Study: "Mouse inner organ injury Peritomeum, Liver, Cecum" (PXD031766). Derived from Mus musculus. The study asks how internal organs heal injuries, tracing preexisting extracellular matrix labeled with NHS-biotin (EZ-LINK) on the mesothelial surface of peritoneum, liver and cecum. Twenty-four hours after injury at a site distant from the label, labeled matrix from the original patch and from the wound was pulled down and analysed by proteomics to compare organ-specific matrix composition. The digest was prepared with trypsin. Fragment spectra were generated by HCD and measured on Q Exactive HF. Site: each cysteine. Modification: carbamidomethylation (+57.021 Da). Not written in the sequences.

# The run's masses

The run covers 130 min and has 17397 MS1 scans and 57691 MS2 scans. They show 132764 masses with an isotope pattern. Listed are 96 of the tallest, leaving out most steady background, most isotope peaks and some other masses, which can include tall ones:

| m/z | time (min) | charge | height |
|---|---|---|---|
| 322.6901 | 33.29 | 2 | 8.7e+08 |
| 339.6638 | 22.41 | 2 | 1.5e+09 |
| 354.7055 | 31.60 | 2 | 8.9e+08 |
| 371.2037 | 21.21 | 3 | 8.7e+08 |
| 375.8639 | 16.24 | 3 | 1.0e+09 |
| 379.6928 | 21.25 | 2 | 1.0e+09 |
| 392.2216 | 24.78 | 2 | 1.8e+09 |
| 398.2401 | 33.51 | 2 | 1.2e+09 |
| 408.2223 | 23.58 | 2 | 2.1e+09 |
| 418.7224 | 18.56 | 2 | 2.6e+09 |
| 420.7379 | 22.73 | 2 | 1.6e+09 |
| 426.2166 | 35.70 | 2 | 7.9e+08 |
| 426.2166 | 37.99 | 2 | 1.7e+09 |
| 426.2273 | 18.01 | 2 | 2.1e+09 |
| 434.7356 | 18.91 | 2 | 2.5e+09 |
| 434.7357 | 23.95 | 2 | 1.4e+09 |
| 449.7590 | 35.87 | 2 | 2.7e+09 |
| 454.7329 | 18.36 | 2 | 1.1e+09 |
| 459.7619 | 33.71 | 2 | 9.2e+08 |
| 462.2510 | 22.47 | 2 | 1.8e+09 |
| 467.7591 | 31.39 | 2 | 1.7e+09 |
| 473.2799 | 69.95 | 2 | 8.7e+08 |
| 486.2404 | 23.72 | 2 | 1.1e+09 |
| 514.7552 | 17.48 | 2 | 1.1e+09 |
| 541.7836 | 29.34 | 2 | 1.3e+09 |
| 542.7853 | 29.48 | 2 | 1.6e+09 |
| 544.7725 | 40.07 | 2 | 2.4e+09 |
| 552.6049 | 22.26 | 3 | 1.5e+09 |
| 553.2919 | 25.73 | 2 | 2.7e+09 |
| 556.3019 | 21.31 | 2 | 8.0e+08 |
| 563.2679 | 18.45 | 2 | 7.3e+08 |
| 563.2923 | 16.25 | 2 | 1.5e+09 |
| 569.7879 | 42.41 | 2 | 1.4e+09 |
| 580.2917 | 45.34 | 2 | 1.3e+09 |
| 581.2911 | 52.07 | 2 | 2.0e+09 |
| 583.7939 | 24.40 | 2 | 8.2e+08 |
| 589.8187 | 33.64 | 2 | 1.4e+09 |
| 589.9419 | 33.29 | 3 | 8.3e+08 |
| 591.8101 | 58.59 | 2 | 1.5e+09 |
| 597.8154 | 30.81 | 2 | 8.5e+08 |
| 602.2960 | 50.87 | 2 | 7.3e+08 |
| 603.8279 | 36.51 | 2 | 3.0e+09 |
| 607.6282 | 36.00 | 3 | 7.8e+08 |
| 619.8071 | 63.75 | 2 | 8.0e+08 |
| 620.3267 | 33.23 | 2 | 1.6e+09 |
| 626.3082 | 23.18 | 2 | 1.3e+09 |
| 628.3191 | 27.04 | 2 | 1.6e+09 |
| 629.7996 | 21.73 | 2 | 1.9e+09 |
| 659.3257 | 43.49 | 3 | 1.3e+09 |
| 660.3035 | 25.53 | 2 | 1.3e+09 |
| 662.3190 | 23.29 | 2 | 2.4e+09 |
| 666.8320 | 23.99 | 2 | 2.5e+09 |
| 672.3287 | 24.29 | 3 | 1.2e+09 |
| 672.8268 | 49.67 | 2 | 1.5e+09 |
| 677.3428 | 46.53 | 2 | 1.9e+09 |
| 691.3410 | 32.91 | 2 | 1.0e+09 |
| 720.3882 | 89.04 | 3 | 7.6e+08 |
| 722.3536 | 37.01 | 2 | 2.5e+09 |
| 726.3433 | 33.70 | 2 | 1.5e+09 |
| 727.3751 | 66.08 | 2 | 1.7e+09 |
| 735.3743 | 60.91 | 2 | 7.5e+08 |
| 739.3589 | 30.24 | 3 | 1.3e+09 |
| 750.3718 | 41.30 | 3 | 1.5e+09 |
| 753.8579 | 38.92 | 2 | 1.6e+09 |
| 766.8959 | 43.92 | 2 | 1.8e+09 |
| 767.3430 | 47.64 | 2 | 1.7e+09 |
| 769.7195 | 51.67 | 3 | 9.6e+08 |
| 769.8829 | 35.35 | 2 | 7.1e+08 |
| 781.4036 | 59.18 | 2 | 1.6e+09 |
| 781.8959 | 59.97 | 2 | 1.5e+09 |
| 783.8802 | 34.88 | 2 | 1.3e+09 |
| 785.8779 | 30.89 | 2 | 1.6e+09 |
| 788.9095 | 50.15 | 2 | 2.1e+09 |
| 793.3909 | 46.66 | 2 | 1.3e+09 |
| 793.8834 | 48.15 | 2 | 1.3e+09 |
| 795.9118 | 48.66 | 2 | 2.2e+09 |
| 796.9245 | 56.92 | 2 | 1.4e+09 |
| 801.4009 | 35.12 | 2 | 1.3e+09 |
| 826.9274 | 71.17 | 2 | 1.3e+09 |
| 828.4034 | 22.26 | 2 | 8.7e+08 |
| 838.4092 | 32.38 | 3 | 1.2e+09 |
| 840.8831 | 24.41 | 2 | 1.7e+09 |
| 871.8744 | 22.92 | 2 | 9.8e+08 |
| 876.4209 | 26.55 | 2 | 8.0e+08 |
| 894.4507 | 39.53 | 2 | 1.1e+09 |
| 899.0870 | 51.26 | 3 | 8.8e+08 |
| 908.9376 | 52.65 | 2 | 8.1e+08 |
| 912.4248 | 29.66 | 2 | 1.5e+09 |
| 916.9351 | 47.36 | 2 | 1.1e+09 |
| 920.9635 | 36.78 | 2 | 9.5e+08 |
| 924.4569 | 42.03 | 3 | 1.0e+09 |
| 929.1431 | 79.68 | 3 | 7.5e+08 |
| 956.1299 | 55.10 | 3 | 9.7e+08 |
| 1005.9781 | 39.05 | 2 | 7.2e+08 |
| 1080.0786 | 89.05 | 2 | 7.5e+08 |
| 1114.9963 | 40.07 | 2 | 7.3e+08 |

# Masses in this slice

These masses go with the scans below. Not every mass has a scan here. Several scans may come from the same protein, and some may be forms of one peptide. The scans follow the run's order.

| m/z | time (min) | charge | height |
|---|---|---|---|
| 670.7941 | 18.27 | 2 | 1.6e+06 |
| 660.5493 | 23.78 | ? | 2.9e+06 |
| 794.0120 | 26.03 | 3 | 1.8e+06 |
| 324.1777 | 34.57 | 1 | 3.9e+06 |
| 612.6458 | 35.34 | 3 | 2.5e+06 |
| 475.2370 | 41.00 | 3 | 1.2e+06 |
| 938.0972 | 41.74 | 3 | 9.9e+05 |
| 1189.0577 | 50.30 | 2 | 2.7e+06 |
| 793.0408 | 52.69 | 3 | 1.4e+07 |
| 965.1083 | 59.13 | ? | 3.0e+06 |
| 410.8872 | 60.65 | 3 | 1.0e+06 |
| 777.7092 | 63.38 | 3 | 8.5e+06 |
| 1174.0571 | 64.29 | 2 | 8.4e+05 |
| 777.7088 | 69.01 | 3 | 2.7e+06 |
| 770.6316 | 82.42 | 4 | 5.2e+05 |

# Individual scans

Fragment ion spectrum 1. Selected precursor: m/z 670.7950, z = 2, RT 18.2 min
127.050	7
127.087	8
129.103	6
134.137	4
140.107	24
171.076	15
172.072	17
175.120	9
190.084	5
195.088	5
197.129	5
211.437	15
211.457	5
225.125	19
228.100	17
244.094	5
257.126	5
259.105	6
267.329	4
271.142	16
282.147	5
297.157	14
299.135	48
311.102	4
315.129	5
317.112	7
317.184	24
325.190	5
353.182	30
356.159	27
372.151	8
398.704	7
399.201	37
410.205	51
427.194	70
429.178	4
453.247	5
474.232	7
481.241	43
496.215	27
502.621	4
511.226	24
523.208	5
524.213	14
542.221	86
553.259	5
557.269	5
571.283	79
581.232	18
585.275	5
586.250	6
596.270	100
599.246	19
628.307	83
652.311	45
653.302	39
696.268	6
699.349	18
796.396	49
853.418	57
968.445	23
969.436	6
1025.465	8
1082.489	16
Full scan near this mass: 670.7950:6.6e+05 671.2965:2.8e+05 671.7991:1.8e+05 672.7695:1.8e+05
Peak annotations:
* 628.307 = y6+
* 571.283 = y5+
* 853.418 = y9+
* 796.396 = y8+
* 968.445 = y10+
* 699.349 = y7+
* 172.072 = b2+
* 1082.489 = y12+
* 175.120 = y1+
* 1025.465 = y11+
* 474.232 = y4+
* 317.112 = SGGD internal
* 398.704 = y8++
* 259.105 = b3+
* 696.268 = b9-NH3+
Possible identities:
- GNSGGDGPAGPP[Oxidation]GER [70%]
Protein: Collagen alpha-1(V) chain (Col5a1, O88207), if the peptide is right

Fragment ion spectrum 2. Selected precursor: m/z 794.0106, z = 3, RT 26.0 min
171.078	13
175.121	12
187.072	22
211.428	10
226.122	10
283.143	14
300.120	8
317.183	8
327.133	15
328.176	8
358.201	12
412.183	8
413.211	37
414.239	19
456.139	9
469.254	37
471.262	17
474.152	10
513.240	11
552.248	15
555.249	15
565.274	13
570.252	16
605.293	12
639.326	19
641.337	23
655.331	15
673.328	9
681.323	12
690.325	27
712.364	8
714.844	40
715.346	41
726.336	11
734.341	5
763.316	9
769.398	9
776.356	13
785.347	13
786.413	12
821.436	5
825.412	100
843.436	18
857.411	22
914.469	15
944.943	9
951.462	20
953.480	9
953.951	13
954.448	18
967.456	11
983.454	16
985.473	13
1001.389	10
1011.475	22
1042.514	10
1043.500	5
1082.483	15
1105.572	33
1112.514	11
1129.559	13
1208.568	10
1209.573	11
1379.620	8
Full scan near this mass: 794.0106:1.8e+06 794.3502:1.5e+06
Peak annotations:
* 825.412 = y9+
* 413.211 = y9++
* 690.325 = y15++
* 1011.475 = y11+
* 414.239 = y4+
* 954.448 = y10+
* 471.262 = y5+
* 655.331 = y7+
* 283.143 = PGQ internal
* 953.951 = y21++
* 605.293 = y13++
* 681.323 = y15-H2O++
* 1112.514 = y12+
* 1209.573 = y13+
* 474.152 = b5+
* 1001.389 = b11+
* 456.139 = b5-H2O+
* 944.943 = y21-H2O++
* 712.364 = y8+
* 328.176 = y7++
* 300.120 = GEP[Oxidation] internal
* 317.183 = y3+
* 412.183 = EPGQ internal
* 1379.620 = y15+
Possible identities:
- GDDGEPGQTGSP[Oxidation]GPTGEP[Oxidation]GPSGPP[Oxidation]GK [40%]
Protein: Collagen alpha-1(V) chain (Col5a1, O88207), if the peptide is right

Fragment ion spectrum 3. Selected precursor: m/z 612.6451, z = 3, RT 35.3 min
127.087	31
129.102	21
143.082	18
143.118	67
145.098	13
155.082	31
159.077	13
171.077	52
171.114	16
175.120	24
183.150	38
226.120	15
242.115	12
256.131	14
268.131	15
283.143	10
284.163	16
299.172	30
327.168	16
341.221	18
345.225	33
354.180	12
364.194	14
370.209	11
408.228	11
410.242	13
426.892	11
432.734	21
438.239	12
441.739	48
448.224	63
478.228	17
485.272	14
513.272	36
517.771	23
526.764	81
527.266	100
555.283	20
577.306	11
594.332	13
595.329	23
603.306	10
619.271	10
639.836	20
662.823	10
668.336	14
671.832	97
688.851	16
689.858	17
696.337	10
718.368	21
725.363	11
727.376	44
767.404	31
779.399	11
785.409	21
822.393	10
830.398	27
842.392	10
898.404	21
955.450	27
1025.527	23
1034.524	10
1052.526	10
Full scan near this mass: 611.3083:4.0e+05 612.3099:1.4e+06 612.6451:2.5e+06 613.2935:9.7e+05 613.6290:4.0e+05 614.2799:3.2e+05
Peak annotations: no ion series assigned
Possible identities: not identified

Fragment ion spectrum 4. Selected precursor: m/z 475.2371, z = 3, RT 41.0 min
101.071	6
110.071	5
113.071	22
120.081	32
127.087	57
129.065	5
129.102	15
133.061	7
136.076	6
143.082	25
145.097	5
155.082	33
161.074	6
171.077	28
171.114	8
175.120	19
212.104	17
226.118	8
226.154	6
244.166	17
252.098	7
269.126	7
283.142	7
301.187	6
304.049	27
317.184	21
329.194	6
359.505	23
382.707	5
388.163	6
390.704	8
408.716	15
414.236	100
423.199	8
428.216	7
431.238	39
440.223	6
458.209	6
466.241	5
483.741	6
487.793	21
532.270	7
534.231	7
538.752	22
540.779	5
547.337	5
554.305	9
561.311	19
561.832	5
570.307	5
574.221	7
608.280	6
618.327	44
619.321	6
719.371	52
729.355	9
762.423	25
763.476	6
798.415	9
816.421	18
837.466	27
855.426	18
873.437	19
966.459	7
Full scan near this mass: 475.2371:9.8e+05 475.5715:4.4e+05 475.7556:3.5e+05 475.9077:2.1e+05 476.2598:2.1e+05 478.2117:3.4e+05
Peak annotations:
* 414.236 = y4+
* 127.087 = a2+
* 719.371 = y7+
* 618.327 = y6+
* 155.082 = b2+
* 120.081 = imm(F)
* 171.077 = P[Oxidation]G internal
* 143.082 = P[Oxidation]G-CO internal
* 873.437 = y9+
* 561.311 = y5+
* 855.426 = y9-H2O+
* 816.421 = y8+
* 212.104 = PN internal
* 244.166 = y2+
* 408.716 = y8++
* 129.102 = y1-H2O+
* 798.415 = y8-H2O+
* 423.199 = b5+
* 226.118 = PQ internal
* 269.126 = b3+
* 534.231 = b6-NH3+
* 252.098 = b3-NH3+
* 428.216 = y9-H2O++
* 283.142 = GPQ internal
* 101.071 = imm(Q)
* 608.280 = b7+
* 301.187 = y3+
* 226.154 = y2-H2O+
* 540.779 = y11-H2O++
Possible identities:
- GPNGPQGPTGFP[Oxidation]GPK [75%]
Protein: Collagen alpha-1(V) chain (Col5a1, O88207), if the peptide is right

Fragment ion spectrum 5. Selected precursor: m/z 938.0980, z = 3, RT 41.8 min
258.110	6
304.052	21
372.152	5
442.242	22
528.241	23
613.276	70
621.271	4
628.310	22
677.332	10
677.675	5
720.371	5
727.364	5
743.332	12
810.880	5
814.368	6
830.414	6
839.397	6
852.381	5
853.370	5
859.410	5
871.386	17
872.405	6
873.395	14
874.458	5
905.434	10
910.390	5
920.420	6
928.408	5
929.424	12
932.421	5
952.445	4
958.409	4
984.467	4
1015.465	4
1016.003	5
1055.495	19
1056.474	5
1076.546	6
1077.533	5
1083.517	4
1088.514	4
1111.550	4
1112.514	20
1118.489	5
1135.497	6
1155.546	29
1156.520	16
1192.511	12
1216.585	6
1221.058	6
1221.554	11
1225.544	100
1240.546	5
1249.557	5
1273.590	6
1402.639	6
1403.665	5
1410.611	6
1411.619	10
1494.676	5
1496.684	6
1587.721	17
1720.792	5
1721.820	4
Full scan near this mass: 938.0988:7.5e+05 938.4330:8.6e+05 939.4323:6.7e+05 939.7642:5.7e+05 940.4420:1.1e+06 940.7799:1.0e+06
Peak annotations:
* 1225.544 = y13+
* 613.276 = y13++
* 528.241 = y11++
* 628.310 = y6+
* 442.242 = y4+
* 1112.514 = y12+
* 1055.495 = y11+
* 1587.721 = b17+
* 871.386 = y9+
* 743.332 = y7+
* 1192.511 = b13+
* 1221.554 = y26++ isotope
* 1411.619 = y15+ isotope
* 1410.611 = y15+
* 1135.497 = b12+
* 1402.639 = b15+
* 258.110 = EQ internal
* 814.368 = y8+
* 839.397 = y18++
* 1221.058 = y26++
* 1118.489 = b12-NH3+
* 372.152 = b4+
* 910.390 = b10+
* 853.370 = b9+
* 810.880 = y17++
* 1249.557 = y27++
* 932.421 = precursor-NH3+++
* 621.271 = b7-H2O+
* 958.409 = y10+
Possible identities:
- GEQGPP[Oxidation]GP[Oxidation]TGPQGPIGQP[Oxidation]GPSGADGEP[Oxidation]GPR [45%]
- GEQGP[Oxidation]P[Oxidation]GPTGPQGPIGQP[Oxidation]GPSGADGEP[Oxidation]GPR [20%]
Positional isomers that this scan does not fully resolve.
Protein: Collagen alpha-1(V) chain (Col5a1, O88207), if the peptide is right

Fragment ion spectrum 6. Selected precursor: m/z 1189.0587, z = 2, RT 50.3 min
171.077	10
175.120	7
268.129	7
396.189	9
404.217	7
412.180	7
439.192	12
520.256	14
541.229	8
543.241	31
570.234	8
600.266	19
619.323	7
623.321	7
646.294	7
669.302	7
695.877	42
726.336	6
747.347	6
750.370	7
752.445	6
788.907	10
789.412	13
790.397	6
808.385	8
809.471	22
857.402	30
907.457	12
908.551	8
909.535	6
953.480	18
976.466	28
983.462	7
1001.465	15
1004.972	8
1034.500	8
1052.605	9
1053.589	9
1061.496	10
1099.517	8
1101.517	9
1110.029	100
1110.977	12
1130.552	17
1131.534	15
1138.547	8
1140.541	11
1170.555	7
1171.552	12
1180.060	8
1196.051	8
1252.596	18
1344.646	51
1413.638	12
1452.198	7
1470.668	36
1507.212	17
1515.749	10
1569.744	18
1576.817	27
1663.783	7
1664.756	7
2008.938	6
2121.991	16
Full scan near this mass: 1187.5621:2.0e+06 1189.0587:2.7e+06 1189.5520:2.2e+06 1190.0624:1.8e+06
Peak annotations:
* 1110.029 = y23++
* 1470.668 = y15+
* 543.241 = PTGETG internal
* 976.466 = y20++
* 1569.744 = y16+
* 2121.991 = y22+
* 1413.638 = y14+
* 907.457 = b10+
* 1061.496 = y22++
* 1101.517 = y23-NH3++
* 1138.547 = y24++
* 808.385 = b9+
* 1004.972 = y21++
* 1180.060 = precursor-H2O++
* 646.294 = y6+
* 268.129 = GPP[Oxidation] internal
* 175.120 = y1+
* 747.347 = y7+
* 2008.938 = y21+
Possible identities:
- TGPP[Oxidation]GP[Oxidation]P[Oxidation]GVVGPQGPTGETGPMGER [40%]
Protein: Collagen alpha-1(V) chain (Col5a1, O88207), if the peptide is right

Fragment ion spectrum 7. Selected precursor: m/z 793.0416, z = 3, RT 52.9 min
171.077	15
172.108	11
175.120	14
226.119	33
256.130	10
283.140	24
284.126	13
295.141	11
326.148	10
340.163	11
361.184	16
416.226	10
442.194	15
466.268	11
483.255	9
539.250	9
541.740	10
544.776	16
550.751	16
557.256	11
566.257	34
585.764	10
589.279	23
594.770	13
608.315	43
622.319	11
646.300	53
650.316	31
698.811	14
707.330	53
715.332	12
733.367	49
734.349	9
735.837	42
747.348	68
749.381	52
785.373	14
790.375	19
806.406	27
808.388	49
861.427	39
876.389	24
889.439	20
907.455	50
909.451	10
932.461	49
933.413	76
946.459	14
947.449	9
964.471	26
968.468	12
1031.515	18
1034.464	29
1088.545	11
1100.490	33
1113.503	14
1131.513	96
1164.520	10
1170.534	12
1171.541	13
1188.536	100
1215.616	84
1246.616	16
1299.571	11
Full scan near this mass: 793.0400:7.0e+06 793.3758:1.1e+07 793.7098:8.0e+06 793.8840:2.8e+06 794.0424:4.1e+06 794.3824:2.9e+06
Peak annotations:
* 1188.536 = y12+
* 1131.513 = y11+
* 933.413 = y9+
* 747.348 = y7+
* 646.300 = y6+
* 707.330 = y14++
* 907.455 = b10+
* 808.388 = b9+
* 735.837 = y15++
* 566.257 = y11++
* 226.119 = PQ internal
* 1034.464 = y10+
* 964.471 = b11+
* 283.140 = GPQ internal
* 876.389 = y8+
* 589.279 = y5+
* 889.439 = b10-H2O+
* 790.375 = b9-H2O+
* 1246.616 = b14+
* 361.184 = y3+
* 442.194 = b5+
* 171.077 = GP[Oxidation] internal
* 175.120 = y1+
* 946.459 = b11-H2O+
* 698.811 = y14-NH3++
* 1113.503 = y11-H2O+
* 785.373 = y16++
* 594.770 = y12++
* 284.126 = GP[Oxidation]P[Oxidation] internal
* 1171.541 = y12-H2O+ isotope
* 1170.534 = y12-H2O+
* 968.468 = y20++
* 340.163 = GPQG internal
* 466.268 = PP[Oxidation]GVV internal
* 295.141 = y5++
* 1299.571 = y13-NH3+
* 557.256 = y11-H2O++
* 585.764 = y12-H2O++
* 256.130 = GPT internal
* 539.250 = b6+
Possible identities:
- TGP[Oxidation]P[Oxidation]GPP[Oxidation]GVVGPQGPTGETGPMGER [65%]
Protein: Collagen alpha-1(V) chain (Col5a1, O88207), if the peptide is right

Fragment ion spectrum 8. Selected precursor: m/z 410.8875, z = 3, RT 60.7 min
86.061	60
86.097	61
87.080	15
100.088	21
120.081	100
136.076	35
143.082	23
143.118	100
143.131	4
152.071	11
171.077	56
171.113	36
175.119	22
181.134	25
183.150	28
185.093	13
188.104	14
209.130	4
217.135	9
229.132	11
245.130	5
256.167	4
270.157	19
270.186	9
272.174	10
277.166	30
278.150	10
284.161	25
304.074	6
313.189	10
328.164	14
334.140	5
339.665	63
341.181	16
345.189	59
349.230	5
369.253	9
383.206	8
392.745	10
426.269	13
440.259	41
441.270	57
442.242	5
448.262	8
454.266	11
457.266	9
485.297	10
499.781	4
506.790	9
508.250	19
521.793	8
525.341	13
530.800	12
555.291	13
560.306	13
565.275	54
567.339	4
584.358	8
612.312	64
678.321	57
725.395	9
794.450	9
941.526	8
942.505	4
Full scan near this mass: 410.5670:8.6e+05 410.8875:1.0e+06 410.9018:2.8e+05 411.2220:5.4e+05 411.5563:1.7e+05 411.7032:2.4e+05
Peak annotations:
* 143.118 = a2+
* 339.665 = y6++
* 86.097 = imm(L/I)
* 345.189 = y3+
* 678.321 = y6+
* 171.077 = P[Oxidation]G internal
* 565.275 = y5+
* 171.113 = b2+
* 136.076 = imm(Y)
* 284.161 = P[Oxidation]GL internal
* 143.082 = P[Oxidation]G-CO internal
* 175.119 = y1+
* 508.250 = y4+
* 341.181 = GLP[Oxidation]G internal
* 328.164 = y3-NH3+
* 270.186 = b3+
* 334.140 = P[Oxidation]GY internal
Possible identities:
- LGVP[Oxidation]GLP[Oxidation]GYP[Oxidation]GR [70%]
Protein: Collagen alpha-1(V) chain (Col5a1, O88207) (or a close relative), if the peptide is right

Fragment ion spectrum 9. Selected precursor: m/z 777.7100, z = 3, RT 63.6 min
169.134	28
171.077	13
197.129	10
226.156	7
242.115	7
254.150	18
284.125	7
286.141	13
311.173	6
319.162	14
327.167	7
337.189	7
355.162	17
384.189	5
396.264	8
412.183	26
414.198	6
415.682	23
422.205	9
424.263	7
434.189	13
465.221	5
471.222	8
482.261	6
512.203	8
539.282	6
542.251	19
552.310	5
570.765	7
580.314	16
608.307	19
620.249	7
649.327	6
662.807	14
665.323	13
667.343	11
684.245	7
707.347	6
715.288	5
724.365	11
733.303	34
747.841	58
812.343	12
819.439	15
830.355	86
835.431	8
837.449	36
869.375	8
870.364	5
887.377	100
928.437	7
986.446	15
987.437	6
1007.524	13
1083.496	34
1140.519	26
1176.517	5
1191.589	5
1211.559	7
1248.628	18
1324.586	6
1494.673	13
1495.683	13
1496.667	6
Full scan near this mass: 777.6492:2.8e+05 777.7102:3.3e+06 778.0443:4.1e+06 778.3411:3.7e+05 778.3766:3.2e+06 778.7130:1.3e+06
Peak annotations:
* 887.377 = y9+
* 830.355 = y8+
* 747.841 = y16++
* 837.449 = b9+
* 1083.496 = y11+
* 733.303 = y7+
* 169.134 = PV-CO internal
* 412.183 = P[Oxidation]GP[Oxidation]AG internal
* 1140.519 = y12+
* 415.682 = y8++
* 542.251 = y11++
* 1248.628 = b14+
* 254.150 = GPV internal
* 355.162 = P[Oxidation]GP[Oxidation]A internal
* 986.446 = y10+
* 819.439 = b9-H2O+
* 319.162 = y3+
* 662.807 = y14++
* 1495.683 = y16+ isotope
* 1494.673 = y16+
* 434.189 = y4+
* 286.141 = b3+
* 171.077 = P[Oxidation]G internal
* 1007.524 = b11+
* 812.343 = y8-H2O+
* 724.365 = b8+
* 667.343 = b7+
* 197.129 = PV internal
* 471.222 = b5+
* 512.203 = PP[Oxidation]GED internal
* 284.125 = P[Oxidation]GP[Oxidation] internal
* 570.765 = y12++
* 1211.559 = y13+
* 242.115 = GP[Oxidation]A internal
* 620.249 = y6+
* 414.198 = b4+
* 311.173 = GPVG internal
* 649.327 = b7-H2O+
* 715.288 = y7-H2O+
Possible identities:
- DGLQGPVGLP[Oxidation]GP[Oxidation]AGPVGPP[Oxidation]GEDGDK [75%]
Protein: Collagen alpha-1(V) chain (Col5a1, O88207), if the peptide is right

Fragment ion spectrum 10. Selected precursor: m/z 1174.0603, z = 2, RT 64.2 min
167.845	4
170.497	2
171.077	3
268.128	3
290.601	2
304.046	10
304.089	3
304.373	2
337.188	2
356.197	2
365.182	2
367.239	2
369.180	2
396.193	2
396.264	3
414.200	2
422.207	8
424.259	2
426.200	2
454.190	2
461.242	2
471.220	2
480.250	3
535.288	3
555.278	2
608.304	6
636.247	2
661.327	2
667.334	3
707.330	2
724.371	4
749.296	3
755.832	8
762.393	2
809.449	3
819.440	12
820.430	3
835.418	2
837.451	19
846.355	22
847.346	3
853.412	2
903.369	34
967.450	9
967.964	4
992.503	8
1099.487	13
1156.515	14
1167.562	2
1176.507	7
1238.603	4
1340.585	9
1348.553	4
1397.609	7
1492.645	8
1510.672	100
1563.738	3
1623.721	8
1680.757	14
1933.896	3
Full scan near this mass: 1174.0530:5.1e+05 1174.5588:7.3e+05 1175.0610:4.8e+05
Peak annotations:
* 1510.672 = y16+
* 903.369 = y9+
* 846.355 = y8+
* 837.451 = b9+
* 1680.757 = y18+
* 1156.515 = y12+
* 1099.487 = y11+
* 819.440 = b9-H2O+
* 1340.585 = y14+
* 967.450 = y21++
* 1492.645 = y16-H2O+
* 1623.721 = y17+
* 755.832 = y16++
* 1397.609 = y15+
* 724.371 = b8+
* 809.449 = a9+
* 171.077 = P[Oxidation]G internal
* 820.430 = b9-NH3+
* 1933.896 = y21+
* 268.128 = b3-H2O+
* 667.334 = b7+
* 454.190 = b5-NH3+
* 471.220 = b5+
* 414.200 = b4+
* 707.330 = b8-NH3+
* 396.193 = b4-H2O+
Possible identities:
- DGLQGPVGLP[Oxidation]GP[Oxidation]AGPVGP[Oxidation]P[Oxidation]GEDGDK [40%]
Protein: Collagen alpha-1(V) chain (Col5a1, O88207), if the peptide is right

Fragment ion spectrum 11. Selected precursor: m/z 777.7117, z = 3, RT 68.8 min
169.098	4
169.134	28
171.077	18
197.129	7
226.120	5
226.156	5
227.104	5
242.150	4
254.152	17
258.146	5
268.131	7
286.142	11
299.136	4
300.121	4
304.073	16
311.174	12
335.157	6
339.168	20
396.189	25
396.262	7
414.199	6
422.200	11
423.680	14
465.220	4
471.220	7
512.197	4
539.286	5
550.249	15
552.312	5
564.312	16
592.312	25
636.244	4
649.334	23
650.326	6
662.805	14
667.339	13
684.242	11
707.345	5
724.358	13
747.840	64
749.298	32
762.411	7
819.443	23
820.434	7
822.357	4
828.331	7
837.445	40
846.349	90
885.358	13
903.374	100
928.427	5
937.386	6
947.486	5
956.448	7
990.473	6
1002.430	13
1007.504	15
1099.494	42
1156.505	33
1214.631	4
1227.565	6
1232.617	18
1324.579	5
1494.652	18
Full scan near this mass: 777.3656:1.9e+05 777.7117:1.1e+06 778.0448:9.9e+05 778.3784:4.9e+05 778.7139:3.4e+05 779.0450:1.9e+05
Peak annotations: no ion series assigned
Possible identities: not identified

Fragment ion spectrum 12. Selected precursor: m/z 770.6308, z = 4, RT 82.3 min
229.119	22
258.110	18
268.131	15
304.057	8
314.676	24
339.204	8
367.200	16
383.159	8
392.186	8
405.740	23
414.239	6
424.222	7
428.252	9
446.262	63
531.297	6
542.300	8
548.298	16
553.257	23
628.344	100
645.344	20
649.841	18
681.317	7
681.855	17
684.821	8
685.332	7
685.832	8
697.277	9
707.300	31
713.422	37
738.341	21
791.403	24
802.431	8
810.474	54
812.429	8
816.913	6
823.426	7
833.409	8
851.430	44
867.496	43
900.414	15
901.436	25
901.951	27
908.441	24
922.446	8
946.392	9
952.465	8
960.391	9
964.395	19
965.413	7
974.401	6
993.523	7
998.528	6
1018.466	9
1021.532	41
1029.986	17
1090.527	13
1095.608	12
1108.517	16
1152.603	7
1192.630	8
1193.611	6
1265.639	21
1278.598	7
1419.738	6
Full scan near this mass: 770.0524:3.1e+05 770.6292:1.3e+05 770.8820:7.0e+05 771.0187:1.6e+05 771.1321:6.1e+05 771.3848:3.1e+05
Peak annotations:
* 810.474 = y8+
* 851.430 = b9+
* 867.496 = y9+
* 1021.532 = b11+
* 713.422 = y7+
* 901.436 = y19++
* 908.441 = b10+
* 405.740 = y8++
* 1265.639 = y13+
* 258.110 = P[Oxidation]GS internal
* 681.855 = y14++
* 1029.986 = y22++
* 548.298 = y11++
* 367.200 = P[Oxidation]GPV internal
* 268.131 = P[Oxidation]GP internal
* 1095.608 = y11+
* 383.159 = P[Oxidation]GPD internal
* 833.409 = b9-H2O+
* 823.426 = a9+
* 1152.603 = y12+
* 424.222 = P[Oxidation]GPVG internal
* 1419.738 = y15+
* 998.528 = y10+
Possible identities:
- GIP[Oxidation]GPVGEQGLP[Oxidation]GSP[Oxidation]GPDGPP[Oxidation]GPMGPP[Oxidation]GLP[Oxidation]GLK [30%]
Protein: Collagen alpha-1(V) chain (Col5a1, O88207), if the peptide is right

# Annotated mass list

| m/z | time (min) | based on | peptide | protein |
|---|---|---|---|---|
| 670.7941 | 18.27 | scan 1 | GNSGGDGPAGPP[Oxidation]GER (uncertain) | Col5a1, if the peptide is right |
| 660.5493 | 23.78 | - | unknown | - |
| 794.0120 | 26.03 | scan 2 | GDDGEPGQTGSP[Oxidation]GPTGEP[Oxidation]GPSGPP[Oxidation]GK (only a guess) | Col5a1, if the peptide is right |
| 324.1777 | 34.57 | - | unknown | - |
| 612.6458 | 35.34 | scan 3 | unknown | - |
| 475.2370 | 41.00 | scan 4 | GPNGPQGPTGFP[Oxidation]GPK (uncertain) | Col5a1, if the peptide is right |
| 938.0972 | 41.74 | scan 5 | GEQGPP[Oxidation]GP[Oxidation]TGPQGPIGQP[Oxidation]GPSGADGEP[Oxidation]GPR (only a guess) | Col5a1, if the peptide is right |
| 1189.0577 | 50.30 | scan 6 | TGPP[Oxidation]GP[Oxidation]P[Oxidation]GVVGPQGPTGETGPMGER (only a guess) | Col5a1, if the peptide is right |
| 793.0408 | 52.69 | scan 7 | TGP[Oxidation]P[Oxidation]GPP[Oxidation]GVVGPQGPTGETGPMGER (uncertain) | Col5a1, if the peptide is right |
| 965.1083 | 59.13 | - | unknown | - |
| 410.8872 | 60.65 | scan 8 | LGVP[Oxidation]GLP[Oxidation]GYP[Oxidation]GR (uncertain) | Col5a1 (or a close relative), if the peptide is right |
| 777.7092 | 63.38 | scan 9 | DGLQGPVGLP[Oxidation]GP[Oxidation]AGPVGPP[Oxidation]GEDGDK (uncertain) | Col5a1, if the peptide is right |
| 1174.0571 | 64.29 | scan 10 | DGLQGPVGLP[Oxidation]GP[Oxidation]AGPVGP[Oxidation]P[Oxidation]GEDGDK (only a guess) | Col5a1, if the peptide is right |
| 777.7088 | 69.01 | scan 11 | unknown | - |
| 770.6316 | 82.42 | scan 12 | GIP[Oxidation]GPVGEQGLP[Oxidation]GSP[Oxidation]GPDGPP[Oxidation]GPMGPP[Oxidation]GLP[Oxidation]GLK (only a guess) | Col5a1, if the peptide is right |